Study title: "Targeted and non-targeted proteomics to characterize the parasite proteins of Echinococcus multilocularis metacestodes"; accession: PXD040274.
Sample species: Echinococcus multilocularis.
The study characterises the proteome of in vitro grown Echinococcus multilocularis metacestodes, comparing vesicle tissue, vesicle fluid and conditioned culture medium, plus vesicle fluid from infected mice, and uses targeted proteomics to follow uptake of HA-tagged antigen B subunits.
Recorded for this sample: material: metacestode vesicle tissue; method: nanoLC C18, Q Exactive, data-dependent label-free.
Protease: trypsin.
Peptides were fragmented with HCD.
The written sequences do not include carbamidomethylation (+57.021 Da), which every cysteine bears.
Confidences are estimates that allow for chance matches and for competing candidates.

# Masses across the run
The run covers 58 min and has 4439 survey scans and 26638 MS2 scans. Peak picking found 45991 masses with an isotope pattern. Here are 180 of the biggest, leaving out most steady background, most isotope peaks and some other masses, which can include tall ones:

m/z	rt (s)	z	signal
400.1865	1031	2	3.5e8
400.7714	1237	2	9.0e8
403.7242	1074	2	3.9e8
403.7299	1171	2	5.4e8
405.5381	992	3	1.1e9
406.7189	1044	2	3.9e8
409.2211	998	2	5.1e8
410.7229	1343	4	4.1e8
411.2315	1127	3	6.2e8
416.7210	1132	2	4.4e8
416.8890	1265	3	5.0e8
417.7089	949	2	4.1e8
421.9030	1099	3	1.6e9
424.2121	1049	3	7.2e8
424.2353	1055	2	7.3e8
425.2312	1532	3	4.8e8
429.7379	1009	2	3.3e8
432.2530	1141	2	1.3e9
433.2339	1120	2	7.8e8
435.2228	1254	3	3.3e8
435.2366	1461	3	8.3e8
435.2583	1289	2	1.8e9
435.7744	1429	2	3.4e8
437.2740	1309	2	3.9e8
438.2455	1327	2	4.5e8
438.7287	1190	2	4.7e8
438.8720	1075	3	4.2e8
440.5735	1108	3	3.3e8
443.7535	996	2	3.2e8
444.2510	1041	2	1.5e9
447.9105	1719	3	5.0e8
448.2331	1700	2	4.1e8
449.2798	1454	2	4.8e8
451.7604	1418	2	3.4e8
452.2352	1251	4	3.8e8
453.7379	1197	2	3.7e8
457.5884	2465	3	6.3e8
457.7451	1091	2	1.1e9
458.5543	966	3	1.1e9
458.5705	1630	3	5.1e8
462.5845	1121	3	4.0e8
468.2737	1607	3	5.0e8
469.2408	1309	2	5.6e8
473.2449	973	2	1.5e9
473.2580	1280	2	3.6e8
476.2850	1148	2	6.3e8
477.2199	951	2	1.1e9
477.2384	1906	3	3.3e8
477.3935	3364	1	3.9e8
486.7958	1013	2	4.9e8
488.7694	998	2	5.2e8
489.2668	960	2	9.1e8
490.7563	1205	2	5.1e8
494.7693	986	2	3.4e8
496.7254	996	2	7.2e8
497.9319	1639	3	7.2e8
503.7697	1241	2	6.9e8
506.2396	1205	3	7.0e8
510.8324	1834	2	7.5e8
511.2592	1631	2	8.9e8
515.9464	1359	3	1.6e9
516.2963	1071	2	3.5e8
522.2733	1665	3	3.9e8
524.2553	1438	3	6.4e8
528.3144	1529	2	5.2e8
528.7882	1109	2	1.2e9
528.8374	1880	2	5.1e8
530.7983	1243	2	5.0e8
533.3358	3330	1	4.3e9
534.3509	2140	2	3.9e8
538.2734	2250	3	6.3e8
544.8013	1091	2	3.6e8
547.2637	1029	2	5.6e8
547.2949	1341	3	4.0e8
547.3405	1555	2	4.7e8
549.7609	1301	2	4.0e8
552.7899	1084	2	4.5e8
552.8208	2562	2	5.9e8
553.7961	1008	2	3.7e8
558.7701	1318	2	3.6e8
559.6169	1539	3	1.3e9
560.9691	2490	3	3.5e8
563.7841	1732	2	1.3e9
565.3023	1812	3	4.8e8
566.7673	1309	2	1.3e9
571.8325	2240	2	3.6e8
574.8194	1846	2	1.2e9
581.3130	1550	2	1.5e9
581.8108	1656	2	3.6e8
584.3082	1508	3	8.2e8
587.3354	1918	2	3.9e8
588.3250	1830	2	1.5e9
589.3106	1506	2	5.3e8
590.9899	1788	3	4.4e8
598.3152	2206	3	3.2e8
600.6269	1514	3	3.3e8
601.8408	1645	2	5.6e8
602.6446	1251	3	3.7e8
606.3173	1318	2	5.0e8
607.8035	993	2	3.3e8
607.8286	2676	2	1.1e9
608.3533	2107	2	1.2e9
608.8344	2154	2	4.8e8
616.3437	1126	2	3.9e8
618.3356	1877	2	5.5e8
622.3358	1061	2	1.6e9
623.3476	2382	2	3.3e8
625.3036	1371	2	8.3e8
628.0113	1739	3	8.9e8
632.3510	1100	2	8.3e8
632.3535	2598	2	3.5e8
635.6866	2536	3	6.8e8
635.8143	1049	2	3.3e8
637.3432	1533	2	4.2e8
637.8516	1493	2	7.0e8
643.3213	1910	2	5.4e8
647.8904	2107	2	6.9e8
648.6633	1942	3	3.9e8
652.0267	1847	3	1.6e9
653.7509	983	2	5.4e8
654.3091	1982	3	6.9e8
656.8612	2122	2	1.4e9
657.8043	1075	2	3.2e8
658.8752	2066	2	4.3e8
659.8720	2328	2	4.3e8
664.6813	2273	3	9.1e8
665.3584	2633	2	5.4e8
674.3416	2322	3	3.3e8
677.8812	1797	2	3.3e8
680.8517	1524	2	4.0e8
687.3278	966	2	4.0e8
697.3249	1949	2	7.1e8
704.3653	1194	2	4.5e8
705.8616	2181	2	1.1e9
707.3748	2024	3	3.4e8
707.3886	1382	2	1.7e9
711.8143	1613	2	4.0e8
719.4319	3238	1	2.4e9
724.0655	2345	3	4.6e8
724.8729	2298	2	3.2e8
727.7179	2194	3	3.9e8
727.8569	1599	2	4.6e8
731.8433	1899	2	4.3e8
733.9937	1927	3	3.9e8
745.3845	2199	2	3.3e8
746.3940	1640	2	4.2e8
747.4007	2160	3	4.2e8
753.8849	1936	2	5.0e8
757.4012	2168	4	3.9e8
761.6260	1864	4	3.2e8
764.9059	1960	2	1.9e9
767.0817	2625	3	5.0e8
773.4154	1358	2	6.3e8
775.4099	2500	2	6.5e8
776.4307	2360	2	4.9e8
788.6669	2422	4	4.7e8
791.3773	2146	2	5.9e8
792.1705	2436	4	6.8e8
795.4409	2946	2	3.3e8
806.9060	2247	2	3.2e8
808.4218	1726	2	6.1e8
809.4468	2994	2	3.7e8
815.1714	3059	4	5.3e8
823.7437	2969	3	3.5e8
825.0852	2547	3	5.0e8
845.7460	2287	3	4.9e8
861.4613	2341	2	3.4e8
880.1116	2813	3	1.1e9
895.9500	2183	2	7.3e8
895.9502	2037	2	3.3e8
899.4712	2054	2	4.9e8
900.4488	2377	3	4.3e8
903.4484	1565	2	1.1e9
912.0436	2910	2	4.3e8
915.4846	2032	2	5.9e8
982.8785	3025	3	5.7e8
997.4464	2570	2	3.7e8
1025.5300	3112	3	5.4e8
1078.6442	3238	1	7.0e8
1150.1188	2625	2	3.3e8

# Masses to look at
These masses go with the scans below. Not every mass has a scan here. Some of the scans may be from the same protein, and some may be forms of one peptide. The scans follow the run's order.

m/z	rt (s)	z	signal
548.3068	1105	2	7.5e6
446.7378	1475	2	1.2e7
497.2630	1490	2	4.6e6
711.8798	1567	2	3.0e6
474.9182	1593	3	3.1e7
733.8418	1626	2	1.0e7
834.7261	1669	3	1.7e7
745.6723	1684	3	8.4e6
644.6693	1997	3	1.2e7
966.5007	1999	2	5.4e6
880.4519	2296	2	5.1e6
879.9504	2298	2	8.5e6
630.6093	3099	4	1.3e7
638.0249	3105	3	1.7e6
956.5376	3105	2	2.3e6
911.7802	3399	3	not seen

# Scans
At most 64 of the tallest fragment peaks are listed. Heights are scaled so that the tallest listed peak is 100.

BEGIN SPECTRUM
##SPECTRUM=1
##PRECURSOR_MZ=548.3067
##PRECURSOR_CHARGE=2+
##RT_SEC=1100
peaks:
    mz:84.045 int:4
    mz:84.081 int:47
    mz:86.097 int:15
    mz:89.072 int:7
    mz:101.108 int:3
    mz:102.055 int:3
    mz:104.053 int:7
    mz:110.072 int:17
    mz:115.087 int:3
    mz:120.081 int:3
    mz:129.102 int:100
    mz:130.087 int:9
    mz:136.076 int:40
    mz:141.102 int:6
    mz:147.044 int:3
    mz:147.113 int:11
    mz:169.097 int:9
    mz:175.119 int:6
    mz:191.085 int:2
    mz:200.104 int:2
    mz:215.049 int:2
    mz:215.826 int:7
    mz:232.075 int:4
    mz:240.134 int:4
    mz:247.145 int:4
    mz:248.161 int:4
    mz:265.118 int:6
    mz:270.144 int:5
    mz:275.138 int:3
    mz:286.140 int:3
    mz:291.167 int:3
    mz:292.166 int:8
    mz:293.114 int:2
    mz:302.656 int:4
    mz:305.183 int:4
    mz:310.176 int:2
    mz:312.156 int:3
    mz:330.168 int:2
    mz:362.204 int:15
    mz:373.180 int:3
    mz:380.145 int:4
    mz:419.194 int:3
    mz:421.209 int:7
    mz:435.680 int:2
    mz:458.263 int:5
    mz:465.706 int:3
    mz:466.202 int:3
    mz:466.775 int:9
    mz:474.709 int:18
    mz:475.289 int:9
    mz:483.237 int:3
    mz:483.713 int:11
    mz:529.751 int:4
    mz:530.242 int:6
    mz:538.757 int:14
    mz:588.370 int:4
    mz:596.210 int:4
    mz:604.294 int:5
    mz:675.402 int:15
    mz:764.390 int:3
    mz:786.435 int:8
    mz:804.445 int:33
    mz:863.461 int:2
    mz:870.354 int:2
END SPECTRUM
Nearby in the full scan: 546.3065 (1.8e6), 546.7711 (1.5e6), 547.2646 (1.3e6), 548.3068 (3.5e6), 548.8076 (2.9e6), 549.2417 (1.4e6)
Ion assignments:
- y1 +K, 147.113
- y2 +T, 248.161
- y3 +G, 305.183
- y4 +G, 362.204
- y5 +L, 475.289
- y6 +L, 588.370
- y7 +S, 675.402
- y8 +E, 804.445
- y9^2 +K, 466.775
- b2 +YK, 292.166
- b3 +E, 421.209
- y1-18, 129.102
- y1-17, 130.087
- y5-17, 458.263
- y8-18, 786.435
- b2-17, 275.138
- b5-17, 604.294
- b5-17^2, 302.656
- internal-ESL-18, 312.156
- internal-ESL, 330.168
- immonium E-18, 84.045
- immonium K-17, 84.081
- immonium L/I, 86.097
- immonium K, 101.108
- immonium E, 102.055
- immonium Y, 136.076
Best candidate: YKESLLGGTK (0.99)
From: Rho gdp dissociation inhibitor (EmuJ_001152900, A0A068YG11)

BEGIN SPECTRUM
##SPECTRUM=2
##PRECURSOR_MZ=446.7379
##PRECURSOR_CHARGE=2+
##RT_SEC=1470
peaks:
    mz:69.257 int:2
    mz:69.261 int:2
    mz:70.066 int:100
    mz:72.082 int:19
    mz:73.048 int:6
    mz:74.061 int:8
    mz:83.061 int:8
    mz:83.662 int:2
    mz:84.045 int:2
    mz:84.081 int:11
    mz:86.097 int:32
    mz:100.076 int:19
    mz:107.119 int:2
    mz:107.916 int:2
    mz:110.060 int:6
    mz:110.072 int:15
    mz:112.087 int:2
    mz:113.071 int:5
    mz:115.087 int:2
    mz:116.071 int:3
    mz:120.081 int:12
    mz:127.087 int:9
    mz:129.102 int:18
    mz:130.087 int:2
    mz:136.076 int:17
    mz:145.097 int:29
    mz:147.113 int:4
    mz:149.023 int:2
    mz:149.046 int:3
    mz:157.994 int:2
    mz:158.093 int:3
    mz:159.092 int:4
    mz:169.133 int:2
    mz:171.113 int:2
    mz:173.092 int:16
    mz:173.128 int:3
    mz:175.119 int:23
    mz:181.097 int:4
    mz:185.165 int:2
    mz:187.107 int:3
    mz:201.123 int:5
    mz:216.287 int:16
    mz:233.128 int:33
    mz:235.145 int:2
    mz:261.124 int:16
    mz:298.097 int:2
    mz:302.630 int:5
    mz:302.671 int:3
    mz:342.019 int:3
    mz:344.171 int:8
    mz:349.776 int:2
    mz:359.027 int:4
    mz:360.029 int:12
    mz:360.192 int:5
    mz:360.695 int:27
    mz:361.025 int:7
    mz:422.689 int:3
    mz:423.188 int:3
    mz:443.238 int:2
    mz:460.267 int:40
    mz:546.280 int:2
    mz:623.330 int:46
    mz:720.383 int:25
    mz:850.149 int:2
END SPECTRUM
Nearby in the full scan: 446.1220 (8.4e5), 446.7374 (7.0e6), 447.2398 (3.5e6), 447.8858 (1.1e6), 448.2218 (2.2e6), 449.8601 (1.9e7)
Ion assignments:
- y1 +R, 175.119
- y3 +VW, 460.267
- y4 +Y, 623.330
- y5 +P, 720.383
- y5^2, 360.695
- b2 +AT, 173.092
- y1-17, 158.093
- y2-17, 344.171
- y3-17, 443.238
- a2, 145.097
- internal-PY-28, 233.128
- internal-PY, 261.124
- internal-PYV, 360.192
- immonium P, 70.066
- immonium V, 72.082
- immonium T, 74.061
- immonium R-17, 112.087
- immonium Y, 136.076
- immonium W, 159.092
Best candidate: ATPYVWR (0.95)
From: Rho gdp dissociation inhibitor (EmuJ_001152900, A0A068YG11)

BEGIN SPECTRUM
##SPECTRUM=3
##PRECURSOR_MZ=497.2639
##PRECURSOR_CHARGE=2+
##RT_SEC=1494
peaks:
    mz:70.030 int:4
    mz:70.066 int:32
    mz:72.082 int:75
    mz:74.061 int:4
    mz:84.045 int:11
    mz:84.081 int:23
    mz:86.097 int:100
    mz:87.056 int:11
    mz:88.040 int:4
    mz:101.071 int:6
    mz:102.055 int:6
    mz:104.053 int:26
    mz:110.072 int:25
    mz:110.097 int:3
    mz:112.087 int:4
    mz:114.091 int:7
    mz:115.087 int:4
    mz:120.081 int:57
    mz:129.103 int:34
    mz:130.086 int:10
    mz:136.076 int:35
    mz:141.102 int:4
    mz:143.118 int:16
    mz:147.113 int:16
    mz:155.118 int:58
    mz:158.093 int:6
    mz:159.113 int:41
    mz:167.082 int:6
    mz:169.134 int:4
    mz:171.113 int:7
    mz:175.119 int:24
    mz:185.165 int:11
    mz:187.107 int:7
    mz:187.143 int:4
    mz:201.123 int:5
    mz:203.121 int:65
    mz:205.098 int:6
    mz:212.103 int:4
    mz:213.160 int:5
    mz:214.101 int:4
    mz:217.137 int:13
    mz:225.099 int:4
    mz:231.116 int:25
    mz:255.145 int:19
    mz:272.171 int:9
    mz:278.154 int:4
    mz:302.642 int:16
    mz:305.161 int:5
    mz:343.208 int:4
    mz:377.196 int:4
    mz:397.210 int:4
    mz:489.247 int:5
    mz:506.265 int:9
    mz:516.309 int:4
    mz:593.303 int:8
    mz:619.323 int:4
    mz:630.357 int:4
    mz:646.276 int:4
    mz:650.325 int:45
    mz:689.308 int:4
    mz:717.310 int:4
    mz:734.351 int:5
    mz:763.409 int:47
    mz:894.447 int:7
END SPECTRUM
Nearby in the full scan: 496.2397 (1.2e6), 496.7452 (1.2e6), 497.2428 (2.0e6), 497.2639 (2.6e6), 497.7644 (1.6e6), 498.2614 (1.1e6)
Ion assignments:
- y1 +R, 175.119
- y2 +P, 272.171
- y3 +A, 343.208
- y5 +SY, 593.303
- y6 +G, 650.325
- y7 +L, 763.409
- y8 +M, 894.447
- b2 +VM, 231.116
- y1-17, 158.093
- y2-17, 255.145
- y4-17, 489.247
- a2, 203.121
- internal-LG-28, 143.118
- internal-LG, 171.113
- immonium P, 70.066
- immonium V, 72.082
- immonium L/I, 86.097
- immonium M, 104.053
- immonium R-17, 112.087
- immonium Y, 136.076
Best candidate: VMLGSYAPR (0.99)
From: Rho gdp dissociation inhibitor (EmuJ_001152900, A0A068YG11)

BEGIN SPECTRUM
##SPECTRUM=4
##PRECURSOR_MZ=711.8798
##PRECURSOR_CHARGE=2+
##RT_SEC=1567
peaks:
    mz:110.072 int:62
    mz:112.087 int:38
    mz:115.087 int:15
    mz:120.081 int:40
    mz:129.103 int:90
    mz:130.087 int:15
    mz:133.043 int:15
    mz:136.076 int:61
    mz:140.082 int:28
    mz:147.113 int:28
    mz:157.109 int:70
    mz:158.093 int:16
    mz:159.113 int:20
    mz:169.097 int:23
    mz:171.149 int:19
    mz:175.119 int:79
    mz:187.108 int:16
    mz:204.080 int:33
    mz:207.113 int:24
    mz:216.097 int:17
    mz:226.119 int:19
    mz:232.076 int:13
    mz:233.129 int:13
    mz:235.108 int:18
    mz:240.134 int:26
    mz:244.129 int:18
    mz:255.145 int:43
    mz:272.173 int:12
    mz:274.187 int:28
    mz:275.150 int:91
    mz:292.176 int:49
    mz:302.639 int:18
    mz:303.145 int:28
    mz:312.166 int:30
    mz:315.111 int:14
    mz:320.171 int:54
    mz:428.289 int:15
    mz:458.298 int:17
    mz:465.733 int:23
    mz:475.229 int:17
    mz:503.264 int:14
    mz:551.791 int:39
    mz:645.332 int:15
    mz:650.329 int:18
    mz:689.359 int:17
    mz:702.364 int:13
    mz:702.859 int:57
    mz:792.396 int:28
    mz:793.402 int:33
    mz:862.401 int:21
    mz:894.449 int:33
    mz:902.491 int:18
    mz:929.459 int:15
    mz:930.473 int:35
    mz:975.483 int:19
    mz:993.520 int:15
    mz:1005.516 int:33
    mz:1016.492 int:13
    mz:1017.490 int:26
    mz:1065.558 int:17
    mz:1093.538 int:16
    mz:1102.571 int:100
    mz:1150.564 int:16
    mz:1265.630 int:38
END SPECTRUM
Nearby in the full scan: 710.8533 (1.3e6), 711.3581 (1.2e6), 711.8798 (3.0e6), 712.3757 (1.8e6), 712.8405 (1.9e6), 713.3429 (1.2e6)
Ion assignments:
- y1 +R, 175.119
- y2 +P, 272.173
- y9, 1005.516
- y9^2, 503.264
- y10 +P, 1102.571
- y10^2, 551.791
- y11 +Y, 1265.630
- b2 +RY, 320.171
- b8, 930.473
- b9 +Y, 1093.538
- b10 +G, 1150.564
- y1-18, 157.109
- y1-17, 158.093
- y2-17, 255.145
- y3-17, 312.166
- y4-17, 475.229
- y6-17, 689.359
- b2-17, 303.145
- a2, 292.176
- a8, 902.491
- a9, 1065.558
- parent-18^2, 702.364
- parent-17^2, 702.859
- immonium R-17, 112.087
- immonium Y, 136.076
Best candidate: RYPPMATIYGPR as its M+1 isotope (0.75); alternatively none of these (0.25)
From: Dynein light chain type 1 2 (EmuJ_000967000, A0A068YI72), if the peptide is right

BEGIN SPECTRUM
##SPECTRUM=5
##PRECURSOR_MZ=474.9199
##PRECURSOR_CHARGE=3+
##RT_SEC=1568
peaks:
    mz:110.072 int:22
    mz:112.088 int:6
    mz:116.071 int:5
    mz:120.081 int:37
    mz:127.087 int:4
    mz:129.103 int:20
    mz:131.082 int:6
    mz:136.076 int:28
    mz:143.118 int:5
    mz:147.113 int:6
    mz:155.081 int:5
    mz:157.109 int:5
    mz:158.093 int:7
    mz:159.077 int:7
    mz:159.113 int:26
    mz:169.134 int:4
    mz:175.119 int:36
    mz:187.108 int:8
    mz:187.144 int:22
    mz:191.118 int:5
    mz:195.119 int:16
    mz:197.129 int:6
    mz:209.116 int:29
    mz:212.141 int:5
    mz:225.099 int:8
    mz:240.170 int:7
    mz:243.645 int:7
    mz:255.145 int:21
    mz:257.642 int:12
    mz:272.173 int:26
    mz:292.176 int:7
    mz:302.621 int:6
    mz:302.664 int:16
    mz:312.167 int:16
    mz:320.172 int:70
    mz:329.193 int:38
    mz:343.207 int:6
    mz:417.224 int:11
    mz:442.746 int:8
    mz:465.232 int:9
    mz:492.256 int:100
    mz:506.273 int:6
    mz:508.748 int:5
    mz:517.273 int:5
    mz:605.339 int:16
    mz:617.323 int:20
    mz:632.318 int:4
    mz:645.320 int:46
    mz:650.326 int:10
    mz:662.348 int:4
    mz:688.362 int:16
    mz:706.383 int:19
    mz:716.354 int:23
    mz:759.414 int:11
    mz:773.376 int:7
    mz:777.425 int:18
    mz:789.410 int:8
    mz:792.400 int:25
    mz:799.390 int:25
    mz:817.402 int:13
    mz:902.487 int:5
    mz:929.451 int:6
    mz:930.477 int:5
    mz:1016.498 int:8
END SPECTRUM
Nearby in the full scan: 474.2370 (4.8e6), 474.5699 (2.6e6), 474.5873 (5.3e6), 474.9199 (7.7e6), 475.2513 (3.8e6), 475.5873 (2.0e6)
Ion assignments:
- y1 +R, 175.119
- y2 +P, 272.173
- y3 +G, 329.193
- y4 +Y, 492.256
- y5 +I, 605.339
- y6 +T, 706.383
- y7 +A, 777.425
- b2 +RY, 320.172
- b3 +P, 417.224
- b3^2, 209.116
- b4^2 +P, 257.642
- b5 +M, 645.320
- b6 +A, 716.354
- b7 +T, 817.402
- y1-18, 157.109
- y1-17, 158.093
- y2-17, 255.145
- y3-17, 312.167
- y7-18, 759.414
- b7-18, 799.390
- a2, 292.176
- a5, 617.323
- a6, 688.362
- a7, 789.410
- internal-GP-28, 127.087
- internal-GP, 155.081
- immonium R-17, 112.088
- immonium Y, 136.076
Best candidate: RYPPMATIYGPR as its M+1 isotope (0.90)
From: Dynein light chain type 1 2 (EmuJ_000967000, A0A068YI72)

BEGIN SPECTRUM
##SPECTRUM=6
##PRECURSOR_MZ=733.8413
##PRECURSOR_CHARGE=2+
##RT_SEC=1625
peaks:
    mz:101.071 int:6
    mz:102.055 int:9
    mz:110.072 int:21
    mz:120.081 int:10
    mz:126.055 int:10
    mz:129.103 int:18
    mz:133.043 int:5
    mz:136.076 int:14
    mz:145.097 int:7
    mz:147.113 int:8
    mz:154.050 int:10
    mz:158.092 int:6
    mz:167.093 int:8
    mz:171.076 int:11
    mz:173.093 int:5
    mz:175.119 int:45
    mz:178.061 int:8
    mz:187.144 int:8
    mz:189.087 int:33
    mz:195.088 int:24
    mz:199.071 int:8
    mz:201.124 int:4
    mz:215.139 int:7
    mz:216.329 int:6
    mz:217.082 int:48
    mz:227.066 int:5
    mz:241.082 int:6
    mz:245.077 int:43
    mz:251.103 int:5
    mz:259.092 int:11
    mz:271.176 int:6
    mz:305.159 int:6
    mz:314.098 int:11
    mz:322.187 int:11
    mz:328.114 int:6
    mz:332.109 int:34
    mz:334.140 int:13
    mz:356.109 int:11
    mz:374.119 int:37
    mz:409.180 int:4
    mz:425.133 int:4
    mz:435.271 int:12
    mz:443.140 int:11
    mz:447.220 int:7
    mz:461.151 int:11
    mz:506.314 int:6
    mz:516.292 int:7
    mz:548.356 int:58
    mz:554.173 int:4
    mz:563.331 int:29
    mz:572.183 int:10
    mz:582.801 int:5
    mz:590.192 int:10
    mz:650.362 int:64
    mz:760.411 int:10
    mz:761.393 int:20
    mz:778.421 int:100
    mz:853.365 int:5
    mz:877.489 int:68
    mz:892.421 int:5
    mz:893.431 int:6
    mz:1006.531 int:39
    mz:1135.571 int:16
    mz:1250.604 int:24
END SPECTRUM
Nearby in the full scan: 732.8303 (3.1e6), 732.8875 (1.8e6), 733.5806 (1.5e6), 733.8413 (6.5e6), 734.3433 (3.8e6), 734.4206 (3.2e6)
Ion assignments:
- y1 +R, 175.119
- y2 +F, 322.187
- y3 +L, 435.271
- y4 +A, 506.314
- y5 +G, 563.331
- y6 +S, 650.362
- y7 +Q, 778.421
- y8 +V, 877.489
- y9 +E, 1006.531
- y10 +E, 1135.571
- y11 +D, 1250.604
- b2 +SE, 217.082
- b3 +D, 332.109
- b4 +E, 461.151
- b5 +E, 590.192
- y1-17, 158.092
- y2-17, 305.159
- y7-18, 760.411
- y7-17, 761.393
- b2-18, 199.071
- b3-18, 314.098
- b4-18, 443.140
- b5-18, 572.183
- a2, 189.087
- internal-ED-18, 227.066
- internal-EE-18, 241.082
- internal-ED, 245.077
- internal-EE, 259.092
- internal-EDE-18, 356.109
- internal-EDE, 374.119
- immonium Q, 101.071
- immonium E, 102.055
- immonium F, 120.081
Best candidate: SEDEEVQSGALFR (0.99)
From: Rho gdp dissociation inhibitor (EmuJ_001152900, A0A068YG11)

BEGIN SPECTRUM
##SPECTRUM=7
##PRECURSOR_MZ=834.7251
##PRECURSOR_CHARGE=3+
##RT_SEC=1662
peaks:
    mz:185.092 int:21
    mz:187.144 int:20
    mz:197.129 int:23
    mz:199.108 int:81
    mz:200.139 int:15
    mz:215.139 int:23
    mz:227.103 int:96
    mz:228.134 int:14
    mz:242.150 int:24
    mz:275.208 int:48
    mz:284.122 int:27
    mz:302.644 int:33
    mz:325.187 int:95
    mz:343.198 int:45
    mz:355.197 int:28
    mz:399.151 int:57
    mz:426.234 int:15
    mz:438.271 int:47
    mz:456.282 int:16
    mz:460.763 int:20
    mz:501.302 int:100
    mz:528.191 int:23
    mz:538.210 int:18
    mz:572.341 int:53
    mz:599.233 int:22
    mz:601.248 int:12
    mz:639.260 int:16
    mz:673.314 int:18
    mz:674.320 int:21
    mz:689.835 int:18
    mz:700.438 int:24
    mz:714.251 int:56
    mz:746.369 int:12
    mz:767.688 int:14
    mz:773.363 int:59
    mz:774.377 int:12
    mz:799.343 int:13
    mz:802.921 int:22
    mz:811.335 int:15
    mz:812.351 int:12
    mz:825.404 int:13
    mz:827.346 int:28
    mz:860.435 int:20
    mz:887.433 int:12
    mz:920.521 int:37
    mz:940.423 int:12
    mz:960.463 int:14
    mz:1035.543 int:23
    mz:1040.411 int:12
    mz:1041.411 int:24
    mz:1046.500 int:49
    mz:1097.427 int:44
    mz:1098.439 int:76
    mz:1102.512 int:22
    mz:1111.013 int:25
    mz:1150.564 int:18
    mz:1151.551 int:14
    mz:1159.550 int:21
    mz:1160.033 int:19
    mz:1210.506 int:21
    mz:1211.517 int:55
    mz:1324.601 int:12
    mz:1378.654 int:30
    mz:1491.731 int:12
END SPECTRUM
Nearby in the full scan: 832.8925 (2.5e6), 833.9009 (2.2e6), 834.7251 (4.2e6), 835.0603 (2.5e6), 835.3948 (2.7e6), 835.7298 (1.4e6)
Ion assignments:
- y2 +KK, 275.208
- y4 +PE, 501.302
- y5 +A, 572.341
- y6 +K, 700.438
- y8 +GY, 920.521
- y8^2, 460.763
- y9 +D, 1035.543
- y10 +D, 1150.564
- y12 +NN, 1378.654
- y12^2, 689.835
- y13 +L, 1491.731
- y13^2, 746.369
- y14^2 +L, 802.921
- y15^2 +D, 860.435
- y17^2 +EA, 960.463
- y19^2 +GD, 1046.500
- y20^2 +E, 1111.013
- y21^2 +P, 1159.550
- y21^3, 773.363
- b2 +(+42.01)-AA, 185.092
- y4-18^2, 242.150
- y16-17^2, 887.433
- y20-17^2, 1102.512
- internal-PEG, 284.122
- internal-PEK, 355.197
- internal-PEGD, 399.151
- internal-KAPE, 426.234
- internal-PEGDE, 528.191
- internal-PEGDEA, 599.233
Best candidate: (+42.01)-AAPEGDEADLLNNDDGYKAPEKK (0.99)
From: Rho gdp dissociation inhibitor (EmuJ_001152900, A0A068YG11)
Likely co-fragmented peptide: GAITIIGGGDTATCCAK, charge 2, m/z 833.40; its peaks: b4 343.198, b5 456.282, y4 538.210, y5 639.260, y10 1040.411, y11 1097.427

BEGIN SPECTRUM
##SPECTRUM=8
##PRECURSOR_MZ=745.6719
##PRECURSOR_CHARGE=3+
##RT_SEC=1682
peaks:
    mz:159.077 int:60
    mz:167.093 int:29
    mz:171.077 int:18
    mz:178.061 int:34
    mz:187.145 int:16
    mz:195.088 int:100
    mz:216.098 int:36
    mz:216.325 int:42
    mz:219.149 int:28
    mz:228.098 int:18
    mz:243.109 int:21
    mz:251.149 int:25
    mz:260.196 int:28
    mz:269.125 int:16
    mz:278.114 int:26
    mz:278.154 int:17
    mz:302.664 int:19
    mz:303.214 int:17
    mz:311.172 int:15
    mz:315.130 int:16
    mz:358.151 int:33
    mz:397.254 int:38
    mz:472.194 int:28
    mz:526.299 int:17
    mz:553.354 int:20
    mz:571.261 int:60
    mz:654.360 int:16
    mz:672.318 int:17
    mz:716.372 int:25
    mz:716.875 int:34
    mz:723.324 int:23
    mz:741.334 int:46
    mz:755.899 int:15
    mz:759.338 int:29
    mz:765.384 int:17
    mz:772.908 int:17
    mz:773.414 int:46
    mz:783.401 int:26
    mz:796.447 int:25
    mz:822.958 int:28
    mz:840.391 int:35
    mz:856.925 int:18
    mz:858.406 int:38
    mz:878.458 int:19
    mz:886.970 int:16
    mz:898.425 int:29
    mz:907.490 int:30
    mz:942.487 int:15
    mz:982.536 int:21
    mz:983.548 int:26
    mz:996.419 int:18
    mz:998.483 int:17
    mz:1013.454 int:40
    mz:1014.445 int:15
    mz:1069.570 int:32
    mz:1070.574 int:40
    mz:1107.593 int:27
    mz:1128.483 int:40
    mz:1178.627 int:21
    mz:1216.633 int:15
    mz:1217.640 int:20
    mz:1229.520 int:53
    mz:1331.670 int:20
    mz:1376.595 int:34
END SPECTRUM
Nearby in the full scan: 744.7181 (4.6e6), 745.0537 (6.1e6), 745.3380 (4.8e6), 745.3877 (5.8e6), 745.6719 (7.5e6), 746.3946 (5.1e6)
Ion assignments:
- y2 +LK, 260.196
- y3 +H, 397.254
- y4 +E, 526.299
- y5 +Q, 654.360
- y6 +E, 783.401
- y7 +D, 898.425
- y8 +D, 1013.454
- y9 +D, 1128.483
- y10 +T, 1229.520
- y11 +F, 1376.595
- b2 +GH, 195.088
- b3 +Y, 358.151
- b4 +N, 472.194
- b5 +V, 571.261
- b6 +T, 672.318
- b7 +S, 759.338
- b8 +V, 858.406
- y6-18, 765.384
- y8-17, 996.419
- b7-18, 741.334
- b8-18, 840.391
- a2, 167.093
- internal-HL, 251.149
- internal-YN, 278.114
Best candidate: GHYNVTSVFTDDDEQEHLK as its M+1 isotope (0.99)
From: Rho gdp dissociation inhibitor (EmuJ_001152900, A0A068YG11)

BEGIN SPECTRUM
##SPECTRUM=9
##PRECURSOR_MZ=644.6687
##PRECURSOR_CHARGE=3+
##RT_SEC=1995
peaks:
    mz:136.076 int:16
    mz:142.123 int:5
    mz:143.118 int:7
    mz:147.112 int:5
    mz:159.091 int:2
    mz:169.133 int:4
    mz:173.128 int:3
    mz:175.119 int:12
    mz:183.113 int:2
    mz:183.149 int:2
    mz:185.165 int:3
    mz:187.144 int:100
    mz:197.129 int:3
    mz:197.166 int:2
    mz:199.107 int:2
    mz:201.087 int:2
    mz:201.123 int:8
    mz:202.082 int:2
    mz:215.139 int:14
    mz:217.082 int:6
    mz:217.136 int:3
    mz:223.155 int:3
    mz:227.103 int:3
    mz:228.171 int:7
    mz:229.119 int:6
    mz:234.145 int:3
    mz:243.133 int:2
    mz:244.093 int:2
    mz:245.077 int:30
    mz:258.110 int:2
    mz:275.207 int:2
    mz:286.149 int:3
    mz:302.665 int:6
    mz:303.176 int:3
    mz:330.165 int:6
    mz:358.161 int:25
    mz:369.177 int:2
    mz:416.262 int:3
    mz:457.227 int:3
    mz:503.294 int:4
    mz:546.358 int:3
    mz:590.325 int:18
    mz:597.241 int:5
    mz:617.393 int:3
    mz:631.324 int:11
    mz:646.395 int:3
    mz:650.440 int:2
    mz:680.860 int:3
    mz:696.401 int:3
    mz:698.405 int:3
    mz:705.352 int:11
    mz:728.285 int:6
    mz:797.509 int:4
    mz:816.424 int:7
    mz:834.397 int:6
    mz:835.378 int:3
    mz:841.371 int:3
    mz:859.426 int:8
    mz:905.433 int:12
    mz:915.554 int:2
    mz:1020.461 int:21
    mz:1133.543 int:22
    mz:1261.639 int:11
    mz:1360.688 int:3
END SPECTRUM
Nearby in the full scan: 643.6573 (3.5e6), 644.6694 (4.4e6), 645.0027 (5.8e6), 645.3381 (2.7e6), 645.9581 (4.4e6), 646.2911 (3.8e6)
Ion assignments:
- y1 +R, 175.119
- y2 +Q, 303.176
- y3 +L, 416.262
- y4 +S, 503.294
- y5 +S, 590.325
- y6 +D, 705.352
- y7 +E, 834.397
- y8 +A, 905.433
- y9 +D, 1020.461
- y10 +L, 1133.543
- y11 +K, 1261.639
- y11^2, 631.324
- y12^2 +V, 680.860
- y15^2 +DEL, 859.426
- b2 +TI, 215.139
- b3 +D, 330.165
- y2-17, 286.149
- b2-18, 197.129
- a2, 187.144
- internal-SL-28, 173.128
- internal-SL-18, 183.113
- internal-AE, 201.087
- internal-SL, 201.123
- internal-DE-28, 217.082
- internal-VK, 228.171
- internal-ID, 229.119
- internal-EL, 243.133
- internal-DE, 245.077
- internal-IDE, 358.161
- internal-DELV, 457.227
Best candidate: TIDELVKLDAEDSSLQR (0.99)
From: Rho gdp dissociation inhibitor (EmuJ_001152900, A0A068YG11)

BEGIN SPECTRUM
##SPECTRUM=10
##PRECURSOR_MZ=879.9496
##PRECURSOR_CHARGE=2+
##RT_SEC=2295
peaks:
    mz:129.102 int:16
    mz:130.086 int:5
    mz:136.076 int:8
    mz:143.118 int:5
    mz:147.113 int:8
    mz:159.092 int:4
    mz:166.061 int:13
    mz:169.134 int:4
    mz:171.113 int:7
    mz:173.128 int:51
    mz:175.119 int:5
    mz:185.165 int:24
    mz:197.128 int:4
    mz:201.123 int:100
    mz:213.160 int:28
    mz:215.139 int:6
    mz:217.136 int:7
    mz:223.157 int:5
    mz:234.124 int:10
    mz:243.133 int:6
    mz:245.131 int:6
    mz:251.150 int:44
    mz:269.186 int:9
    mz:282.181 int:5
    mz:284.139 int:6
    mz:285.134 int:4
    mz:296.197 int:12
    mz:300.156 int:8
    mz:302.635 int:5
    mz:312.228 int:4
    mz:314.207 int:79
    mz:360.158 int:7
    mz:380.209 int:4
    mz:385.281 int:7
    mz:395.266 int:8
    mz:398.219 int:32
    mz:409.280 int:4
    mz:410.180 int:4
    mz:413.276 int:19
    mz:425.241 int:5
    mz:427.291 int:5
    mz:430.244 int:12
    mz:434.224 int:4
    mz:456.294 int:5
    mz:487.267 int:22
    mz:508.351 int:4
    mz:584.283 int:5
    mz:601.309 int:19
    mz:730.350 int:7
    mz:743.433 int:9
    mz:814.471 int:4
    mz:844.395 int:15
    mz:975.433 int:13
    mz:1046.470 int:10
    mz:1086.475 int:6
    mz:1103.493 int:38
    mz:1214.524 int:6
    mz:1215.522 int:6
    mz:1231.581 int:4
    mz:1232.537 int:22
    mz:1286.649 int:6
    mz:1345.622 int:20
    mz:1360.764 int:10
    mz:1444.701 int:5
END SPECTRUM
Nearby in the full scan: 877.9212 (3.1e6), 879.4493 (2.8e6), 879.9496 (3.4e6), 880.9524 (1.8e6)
Ion assignments:
- y1 +K, 147.113
- y3 +PW, 430.244
- y4 +G, 487.267
- y5 +N, 601.309
- y6 +E, 730.350
- y7 +N, 844.395
- y8 +M, 975.433
- y9 +A, 1046.470
- y10 +G, 1103.493
- y11 +E, 1232.537
- y12 +L, 1345.622
- y13 +V, 1444.701
- b2 +TV, 201.123
- b3 +L, 314.207
- b4 +V, 413.276
- y1-18, 129.102
- y1-17, 130.086
- y5-17, 584.283
- y10-17, 1086.475
- y11-18, 1214.524
- b3-18, 296.197
- b4-18, 395.266
- b5-18, 508.351
- a2, 173.128
- a4, 385.281
- internal-VL-28, 185.165
- internal-VL, 213.160
- internal-LE-28, 215.139
- internal-LE, 243.133
- internal-PW, 284.139
- internal-LEG, 300.156
- internal-VLV, 312.228
- immonium W, 159.092
- y11-18 isotope, 1215.522
Best candidate: TVLVLEGAMNENGPWK as its M+1 isotope (0.90)
From: Lipase maturation factor (EmuJ_000995800, A0A068YFY9)
Likely co-fragmented peptide: IHFPLATYAPVISAEK, charge 2, m/z 878.99; its peaks: b2 251.150, b3 398.219, y4 434.224, y7 743.433, y8 814.471

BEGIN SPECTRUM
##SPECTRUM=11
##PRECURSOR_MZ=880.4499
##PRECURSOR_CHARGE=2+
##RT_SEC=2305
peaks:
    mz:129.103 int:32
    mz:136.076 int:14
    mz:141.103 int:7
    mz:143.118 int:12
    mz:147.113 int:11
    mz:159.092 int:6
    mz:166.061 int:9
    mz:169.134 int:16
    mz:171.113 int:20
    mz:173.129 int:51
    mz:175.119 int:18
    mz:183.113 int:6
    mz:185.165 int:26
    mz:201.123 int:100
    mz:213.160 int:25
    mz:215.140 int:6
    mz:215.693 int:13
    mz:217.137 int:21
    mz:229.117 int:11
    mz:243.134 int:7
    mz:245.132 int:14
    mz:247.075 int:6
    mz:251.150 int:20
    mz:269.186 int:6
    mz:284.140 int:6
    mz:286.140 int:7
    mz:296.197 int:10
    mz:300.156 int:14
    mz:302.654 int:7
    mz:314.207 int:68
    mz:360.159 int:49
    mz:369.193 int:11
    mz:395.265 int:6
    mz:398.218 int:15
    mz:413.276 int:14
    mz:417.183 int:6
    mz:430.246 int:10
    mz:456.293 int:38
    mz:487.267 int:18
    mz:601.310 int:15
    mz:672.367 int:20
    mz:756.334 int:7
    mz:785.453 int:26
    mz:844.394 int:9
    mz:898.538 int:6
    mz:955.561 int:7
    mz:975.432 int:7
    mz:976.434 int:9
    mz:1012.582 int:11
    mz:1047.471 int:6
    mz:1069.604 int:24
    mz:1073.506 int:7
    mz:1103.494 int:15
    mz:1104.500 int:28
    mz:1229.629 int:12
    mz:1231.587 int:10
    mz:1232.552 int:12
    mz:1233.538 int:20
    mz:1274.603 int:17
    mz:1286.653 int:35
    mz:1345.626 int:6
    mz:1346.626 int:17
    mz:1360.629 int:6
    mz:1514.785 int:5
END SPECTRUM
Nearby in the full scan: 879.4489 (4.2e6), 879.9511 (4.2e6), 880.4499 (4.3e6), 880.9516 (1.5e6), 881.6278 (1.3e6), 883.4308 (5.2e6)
Ion assignments:
- y1 +R, 175.119
- y4 +PLA, 456.293
- y6 +SE, 672.367
- y7 +L, 785.453
- y8 +I, 898.538
- y9 +G, 955.561
- y10 +G, 1012.582
- y11 +G, 1069.604
- y12 +C, 1229.629
- y13 +G, 1286.653
- b2 +IM, 245.132
- b3 +D, 360.159
- a2, 217.137
- internal-DIG, 286.140
- internal-ILS-18, 296.197
- internal-ILS, 314.207
- internal-MDIG, 417.183
Best candidate: IMDIGCGGGILSEPLAR as its M+1 isotope (0.99)
From: Ubiquinone biosynthesis O-methyltransferase, mitochondrial (EmuJ_001016800, A0A068YGK8)

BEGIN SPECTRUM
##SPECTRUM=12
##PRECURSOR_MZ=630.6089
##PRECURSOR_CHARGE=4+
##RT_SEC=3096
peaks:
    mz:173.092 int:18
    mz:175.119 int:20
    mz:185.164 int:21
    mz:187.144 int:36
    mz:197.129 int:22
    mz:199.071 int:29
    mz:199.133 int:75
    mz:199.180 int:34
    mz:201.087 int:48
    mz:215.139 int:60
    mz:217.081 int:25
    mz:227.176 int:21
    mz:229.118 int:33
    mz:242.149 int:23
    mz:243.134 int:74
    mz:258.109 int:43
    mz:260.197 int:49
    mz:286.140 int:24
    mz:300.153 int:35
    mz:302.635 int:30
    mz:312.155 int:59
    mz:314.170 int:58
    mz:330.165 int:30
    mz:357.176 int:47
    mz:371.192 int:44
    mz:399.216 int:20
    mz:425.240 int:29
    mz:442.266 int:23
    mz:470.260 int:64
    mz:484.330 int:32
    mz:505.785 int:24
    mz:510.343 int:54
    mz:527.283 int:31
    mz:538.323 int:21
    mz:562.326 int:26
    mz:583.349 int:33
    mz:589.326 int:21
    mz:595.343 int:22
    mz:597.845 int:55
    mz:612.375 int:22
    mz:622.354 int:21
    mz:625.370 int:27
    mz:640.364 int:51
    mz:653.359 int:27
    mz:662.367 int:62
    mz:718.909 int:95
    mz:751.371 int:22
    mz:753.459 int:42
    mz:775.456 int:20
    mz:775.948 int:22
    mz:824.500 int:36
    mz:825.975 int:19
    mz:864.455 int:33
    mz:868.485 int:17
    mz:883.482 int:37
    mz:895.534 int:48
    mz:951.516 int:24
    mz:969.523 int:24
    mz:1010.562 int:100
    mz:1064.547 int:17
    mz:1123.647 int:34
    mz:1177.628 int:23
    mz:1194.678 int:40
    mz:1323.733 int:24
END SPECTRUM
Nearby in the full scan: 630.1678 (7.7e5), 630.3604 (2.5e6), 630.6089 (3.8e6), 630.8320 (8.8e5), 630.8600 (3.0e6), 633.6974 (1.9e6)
Ion assignments:
- y2 +IK, 260.197
- y3^2 +L, 187.144
- y4 +H, 510.343
- y5 +D, 625.370
- y7 +AK, 824.500
- y8 +A, 895.534
- y9 +D, 1010.562
- y9^2, 505.785
- y10 +I, 1123.647
- y10^2, 562.326
- y11 +A, 1194.678
- y11^2, 597.845
- y12 +E, 1323.733
- y12^2, 662.367
- y13^2 +L, 718.909
- y14^2 +L, 775.456
- y15^2 +T, 825.975
- y16^2 +D, 883.482
- y16^3, 589.326
- b3 +LGA, 242.149
- b4 +E, 371.192
- b5 +V, 470.260
- b6 +L, 583.349
- b7 +G, 640.364
- b8 +I, 753.459
- b9 +D, 868.485
- b10 +T, 969.523
- y12-18^2, 653.359
- b7-18, 622.354
- b10-18, 951.516
- a5, 442.266
- a7, 612.375
- internal-AE-28, 173.092
- internal-TL-18, 197.129
- internal-DT-18, 199.071
- internal-LL-28, 199.180
- internal-AE, 201.087
- internal-TL, 215.139
- internal-DT, 217.081
- internal-LL, 227.176
- internal-EV, 229.118
- internal-LE, 243.134
- internal-GAE, 258.109
- internal-GID, 286.140
- internal-AEV, 300.153
- internal-IDT-18, 312.155
- internal-LEA, 314.170
- internal-IDT, 330.165
- internal-GAEV, 357.176
Best candidate: LGAEVLGIDTLLEAIDAAKDHLIK as its M+1 isotope (0.99)
From: Ubiquinone biosynthesis O-methyltransferase, mitochondrial (EmuJ_001016800, A0A068YGK8)

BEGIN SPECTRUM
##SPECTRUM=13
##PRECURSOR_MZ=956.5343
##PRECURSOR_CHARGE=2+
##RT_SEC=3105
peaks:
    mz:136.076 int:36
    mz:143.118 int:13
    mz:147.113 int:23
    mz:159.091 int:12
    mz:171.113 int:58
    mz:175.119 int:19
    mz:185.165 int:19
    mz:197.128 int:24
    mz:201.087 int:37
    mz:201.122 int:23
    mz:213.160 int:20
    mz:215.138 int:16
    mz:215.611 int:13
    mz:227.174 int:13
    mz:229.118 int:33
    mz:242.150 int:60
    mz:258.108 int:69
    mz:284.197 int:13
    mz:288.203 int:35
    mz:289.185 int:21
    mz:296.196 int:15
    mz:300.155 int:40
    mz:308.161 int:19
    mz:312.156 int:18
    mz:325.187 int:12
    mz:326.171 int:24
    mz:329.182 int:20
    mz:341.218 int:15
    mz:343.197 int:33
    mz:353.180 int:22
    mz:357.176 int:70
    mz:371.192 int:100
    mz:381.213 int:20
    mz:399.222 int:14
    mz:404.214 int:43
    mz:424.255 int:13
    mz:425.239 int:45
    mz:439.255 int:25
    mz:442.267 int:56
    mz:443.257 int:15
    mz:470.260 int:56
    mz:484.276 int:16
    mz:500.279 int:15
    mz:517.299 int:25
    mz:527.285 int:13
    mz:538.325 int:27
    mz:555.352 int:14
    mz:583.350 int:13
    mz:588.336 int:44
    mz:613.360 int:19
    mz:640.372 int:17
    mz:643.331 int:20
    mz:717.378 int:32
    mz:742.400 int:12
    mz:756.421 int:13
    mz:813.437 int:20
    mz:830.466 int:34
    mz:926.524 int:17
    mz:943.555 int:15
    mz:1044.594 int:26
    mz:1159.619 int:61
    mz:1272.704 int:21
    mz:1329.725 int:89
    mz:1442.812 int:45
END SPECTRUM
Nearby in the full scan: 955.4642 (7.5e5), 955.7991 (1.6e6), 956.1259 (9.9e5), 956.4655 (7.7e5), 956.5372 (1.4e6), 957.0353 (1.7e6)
Ion assignments:
- y1 +K, 147.113
- y3 +AA, 289.185
- y4 +D, 404.214
- y5 +I, 517.299
- y6 +A, 588.336
- y7 +E, 717.378
- y8 +L, 830.466
- y9 +L, 943.555
- y10 +T, 1044.594
- y11 +D, 1159.619
- y12 +I, 1272.704
- y13 +G, 1329.725
- y14 +L, 1442.812
- b2 +LG, 171.113
- b3 +A, 242.150
- b4 +E, 371.192
- b5 +V, 470.260
- b6 +L, 583.350
- b7 +G, 640.372
- y2-17, 201.122
- y8-17, 813.437
- y9-17, 926.524
- b4-18, 353.180
- a2, 143.118
- a4, 343.197
- a5, 442.267
- a6, 555.352
- internal-VL-28, 185.165
- internal-TL-18, 197.128
- internal-AE, 201.087
- internal-VL, 213.160
- internal-TL, 215.138
- internal-LL, 227.174
- internal-EV, 229.118
- internal-GAE, 258.108
- internal-LGI, 284.197
- internal-AEV, 300.155
- internal-GAEV, 357.176
- internal-EVLG, 399.222
Best candidate: LGAEVLGIDTLLEAIDAAK (0.99)
From: Ubiquinone biosynthesis O-methyltransferase, mitochondrial (EmuJ_001016800, A0A068YGK8)

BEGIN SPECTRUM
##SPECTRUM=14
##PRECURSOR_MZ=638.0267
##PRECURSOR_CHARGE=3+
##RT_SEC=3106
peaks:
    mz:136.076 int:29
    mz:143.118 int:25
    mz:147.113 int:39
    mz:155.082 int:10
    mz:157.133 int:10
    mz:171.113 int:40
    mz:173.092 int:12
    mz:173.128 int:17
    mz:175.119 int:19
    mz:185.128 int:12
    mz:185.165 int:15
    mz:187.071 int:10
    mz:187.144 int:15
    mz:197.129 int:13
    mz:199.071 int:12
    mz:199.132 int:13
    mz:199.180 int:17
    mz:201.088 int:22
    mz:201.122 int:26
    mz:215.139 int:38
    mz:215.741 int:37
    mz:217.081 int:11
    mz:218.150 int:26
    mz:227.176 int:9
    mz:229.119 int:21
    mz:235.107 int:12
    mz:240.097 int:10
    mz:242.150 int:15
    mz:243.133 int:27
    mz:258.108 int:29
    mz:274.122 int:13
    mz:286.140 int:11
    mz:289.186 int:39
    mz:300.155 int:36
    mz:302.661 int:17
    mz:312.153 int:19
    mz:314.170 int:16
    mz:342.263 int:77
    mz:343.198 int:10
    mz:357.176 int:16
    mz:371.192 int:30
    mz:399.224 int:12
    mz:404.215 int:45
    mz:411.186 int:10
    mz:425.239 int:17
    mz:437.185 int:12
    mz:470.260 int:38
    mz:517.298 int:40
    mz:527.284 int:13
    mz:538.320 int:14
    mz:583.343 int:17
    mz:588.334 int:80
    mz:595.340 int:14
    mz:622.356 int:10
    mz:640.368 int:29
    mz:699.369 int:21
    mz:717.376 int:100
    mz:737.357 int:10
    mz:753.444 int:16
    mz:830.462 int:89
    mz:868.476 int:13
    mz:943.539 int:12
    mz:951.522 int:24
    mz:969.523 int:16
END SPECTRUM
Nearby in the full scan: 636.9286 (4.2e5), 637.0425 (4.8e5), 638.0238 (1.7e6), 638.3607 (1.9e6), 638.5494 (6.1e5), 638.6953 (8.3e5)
Same neutral mass as scan 13, at another charge and at about the same time. Recurring here: that scan's y1, y3, y4, y5, y6, y7, y8 and y9.
Ion assignments:
- y1 +K, 147.113
- y2 +A, 218.150
- y3 +A, 289.186
- y4 +D, 404.215
- y5 +I, 517.298
- y6 +A, 588.334
- y7 +E, 717.376
- y8 +L, 830.462
- y9 +L, 943.539
- b2 +LG, 171.113
- b3 +A, 242.150
- b4 +E, 371.192
- b5 +V, 470.260
- b6 +L, 583.343
- b7 +G, 640.368
- b8 +I, 753.444
- b9 +D, 868.476
- b10 +T, 969.523
- y2-17, 201.122
- y7-18, 699.369
- b7-18, 622.356
- b10-18, 951.522
- a2, 143.118
- a4, 343.198
- internal-AI-28, 157.133
- internal-AE-28, 173.092
- internal-AI, 185.128
- internal-DA, 187.071
- internal-TL-28, 187.144
- internal-TL-18, 197.129
- internal-DT-18, 199.071
- internal-LL-28, 199.180
- internal-AE, 201.088
- internal-TL, 215.139
- internal-DT, 217.081
- internal-LL, 227.176
- internal-EV, 229.119
- internal-GAE-18, 240.097
- internal-LE, 243.133
- internal-GAE, 258.108
- internal-GID, 286.140
- internal-AEV, 300.155
- internal-LEA, 314.170
- internal-GAEV, 357.176
- internal-EVLG, 399.224
Best candidate: LGAEVLGIDTLLEAIDAAK (0.99)
From: Ubiquinone biosynthesis O-methyltransferase, mitochondrial (EmuJ_001016800, A0A068YGK8)

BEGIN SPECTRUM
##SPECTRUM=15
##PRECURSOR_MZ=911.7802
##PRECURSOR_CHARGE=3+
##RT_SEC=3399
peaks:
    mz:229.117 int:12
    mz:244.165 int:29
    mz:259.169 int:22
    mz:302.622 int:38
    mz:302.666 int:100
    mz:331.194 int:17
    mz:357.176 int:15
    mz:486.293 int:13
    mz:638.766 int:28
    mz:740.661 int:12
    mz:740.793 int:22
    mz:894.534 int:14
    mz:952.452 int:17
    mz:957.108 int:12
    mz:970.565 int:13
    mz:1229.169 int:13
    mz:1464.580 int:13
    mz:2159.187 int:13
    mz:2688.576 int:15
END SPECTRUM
Ion assignments: none made
Best candidate: unknown

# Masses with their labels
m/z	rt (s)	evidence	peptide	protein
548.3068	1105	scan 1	YKESLLGGTK	Rho gdp dissociation inhibitor (A0A068YG11)
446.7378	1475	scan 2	ATPYVWR	Rho gdp dissociation inhibitor (A0A068YG11)
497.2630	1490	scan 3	VMLGSYAPR	Rho gdp dissociation inhibitor (A0A068YG11)
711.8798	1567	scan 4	RYPPMATIYGPR as its M+1 isotope (uncertain)	Dynein light chain type 1 2 (A0A068YI72), if the peptide is right
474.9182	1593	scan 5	RYPPMATIYGPR as its M+1 isotope	Dynein light chain type 1 2 (A0A068YI72)
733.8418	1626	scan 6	SEDEEVQSGALFR	Rho gdp dissociation inhibitor (A0A068YG11)
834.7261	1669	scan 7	(+42.01)-AAPEGDEADLLNNDDGYKAPEKK	Rho gdp dissociation inhibitor (A0A068YG11)
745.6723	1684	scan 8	GHYNVTSVFTDDDEQEHLK as its M+1 isotope	Rho gdp dissociation inhibitor (A0A068YG11)
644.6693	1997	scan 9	TIDELVKLDAEDSSLQR	Rho gdp dissociation inhibitor (A0A068YG11)
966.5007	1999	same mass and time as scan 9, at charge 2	TIDELVKLDAEDSSLQR	Rho gdp dissociation inhibitor (A0A068YG11)
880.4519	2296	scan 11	IMDIGCGGGILSEPLAR as its M+1 isotope	Ubiquinone biosynthesis O-methyltransferase, mitochondrial (A0A068YGK8)
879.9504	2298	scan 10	TVLVLEGAMNENGPWK as its M+1 isotope	Lipase maturation factor (A0A068YFY9)
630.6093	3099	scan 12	LGAEVLGIDTLLEAIDAAKDHLIK as its M+1 isotope	Ubiquinone biosynthesis O-methyltransferase, mitochondrial (A0A068YGK8)
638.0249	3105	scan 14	LGAEVLGIDTLLEAIDAAK	Ubiquinone biosynthesis O-methyltransferase, mitochondrial (A0A068YGK8)
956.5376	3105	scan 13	LGAEVLGIDTLLEAIDAAK	Ubiquinone biosynthesis O-methyltransferase, mitochondrial (A0A068YGK8)
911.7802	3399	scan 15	unassigned	-

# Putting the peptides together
- Scans 1, 2, 3, 6, 7, 8 and 9: 7 peptides of Rho gdp dissociation inhibitor (EmuJ_001152900, A0A068YG11). These scans cover residues 2-51 and 134-181 of its 231 residues.
- Scans 11, 12, 13 and 14: 3 peptides of Ubiquinone biosynthesis O-methyltransferase, mitochondrial (EmuJ_001016800, A0A068YGK8). These scans cover residues 86-126 of its 280 residues.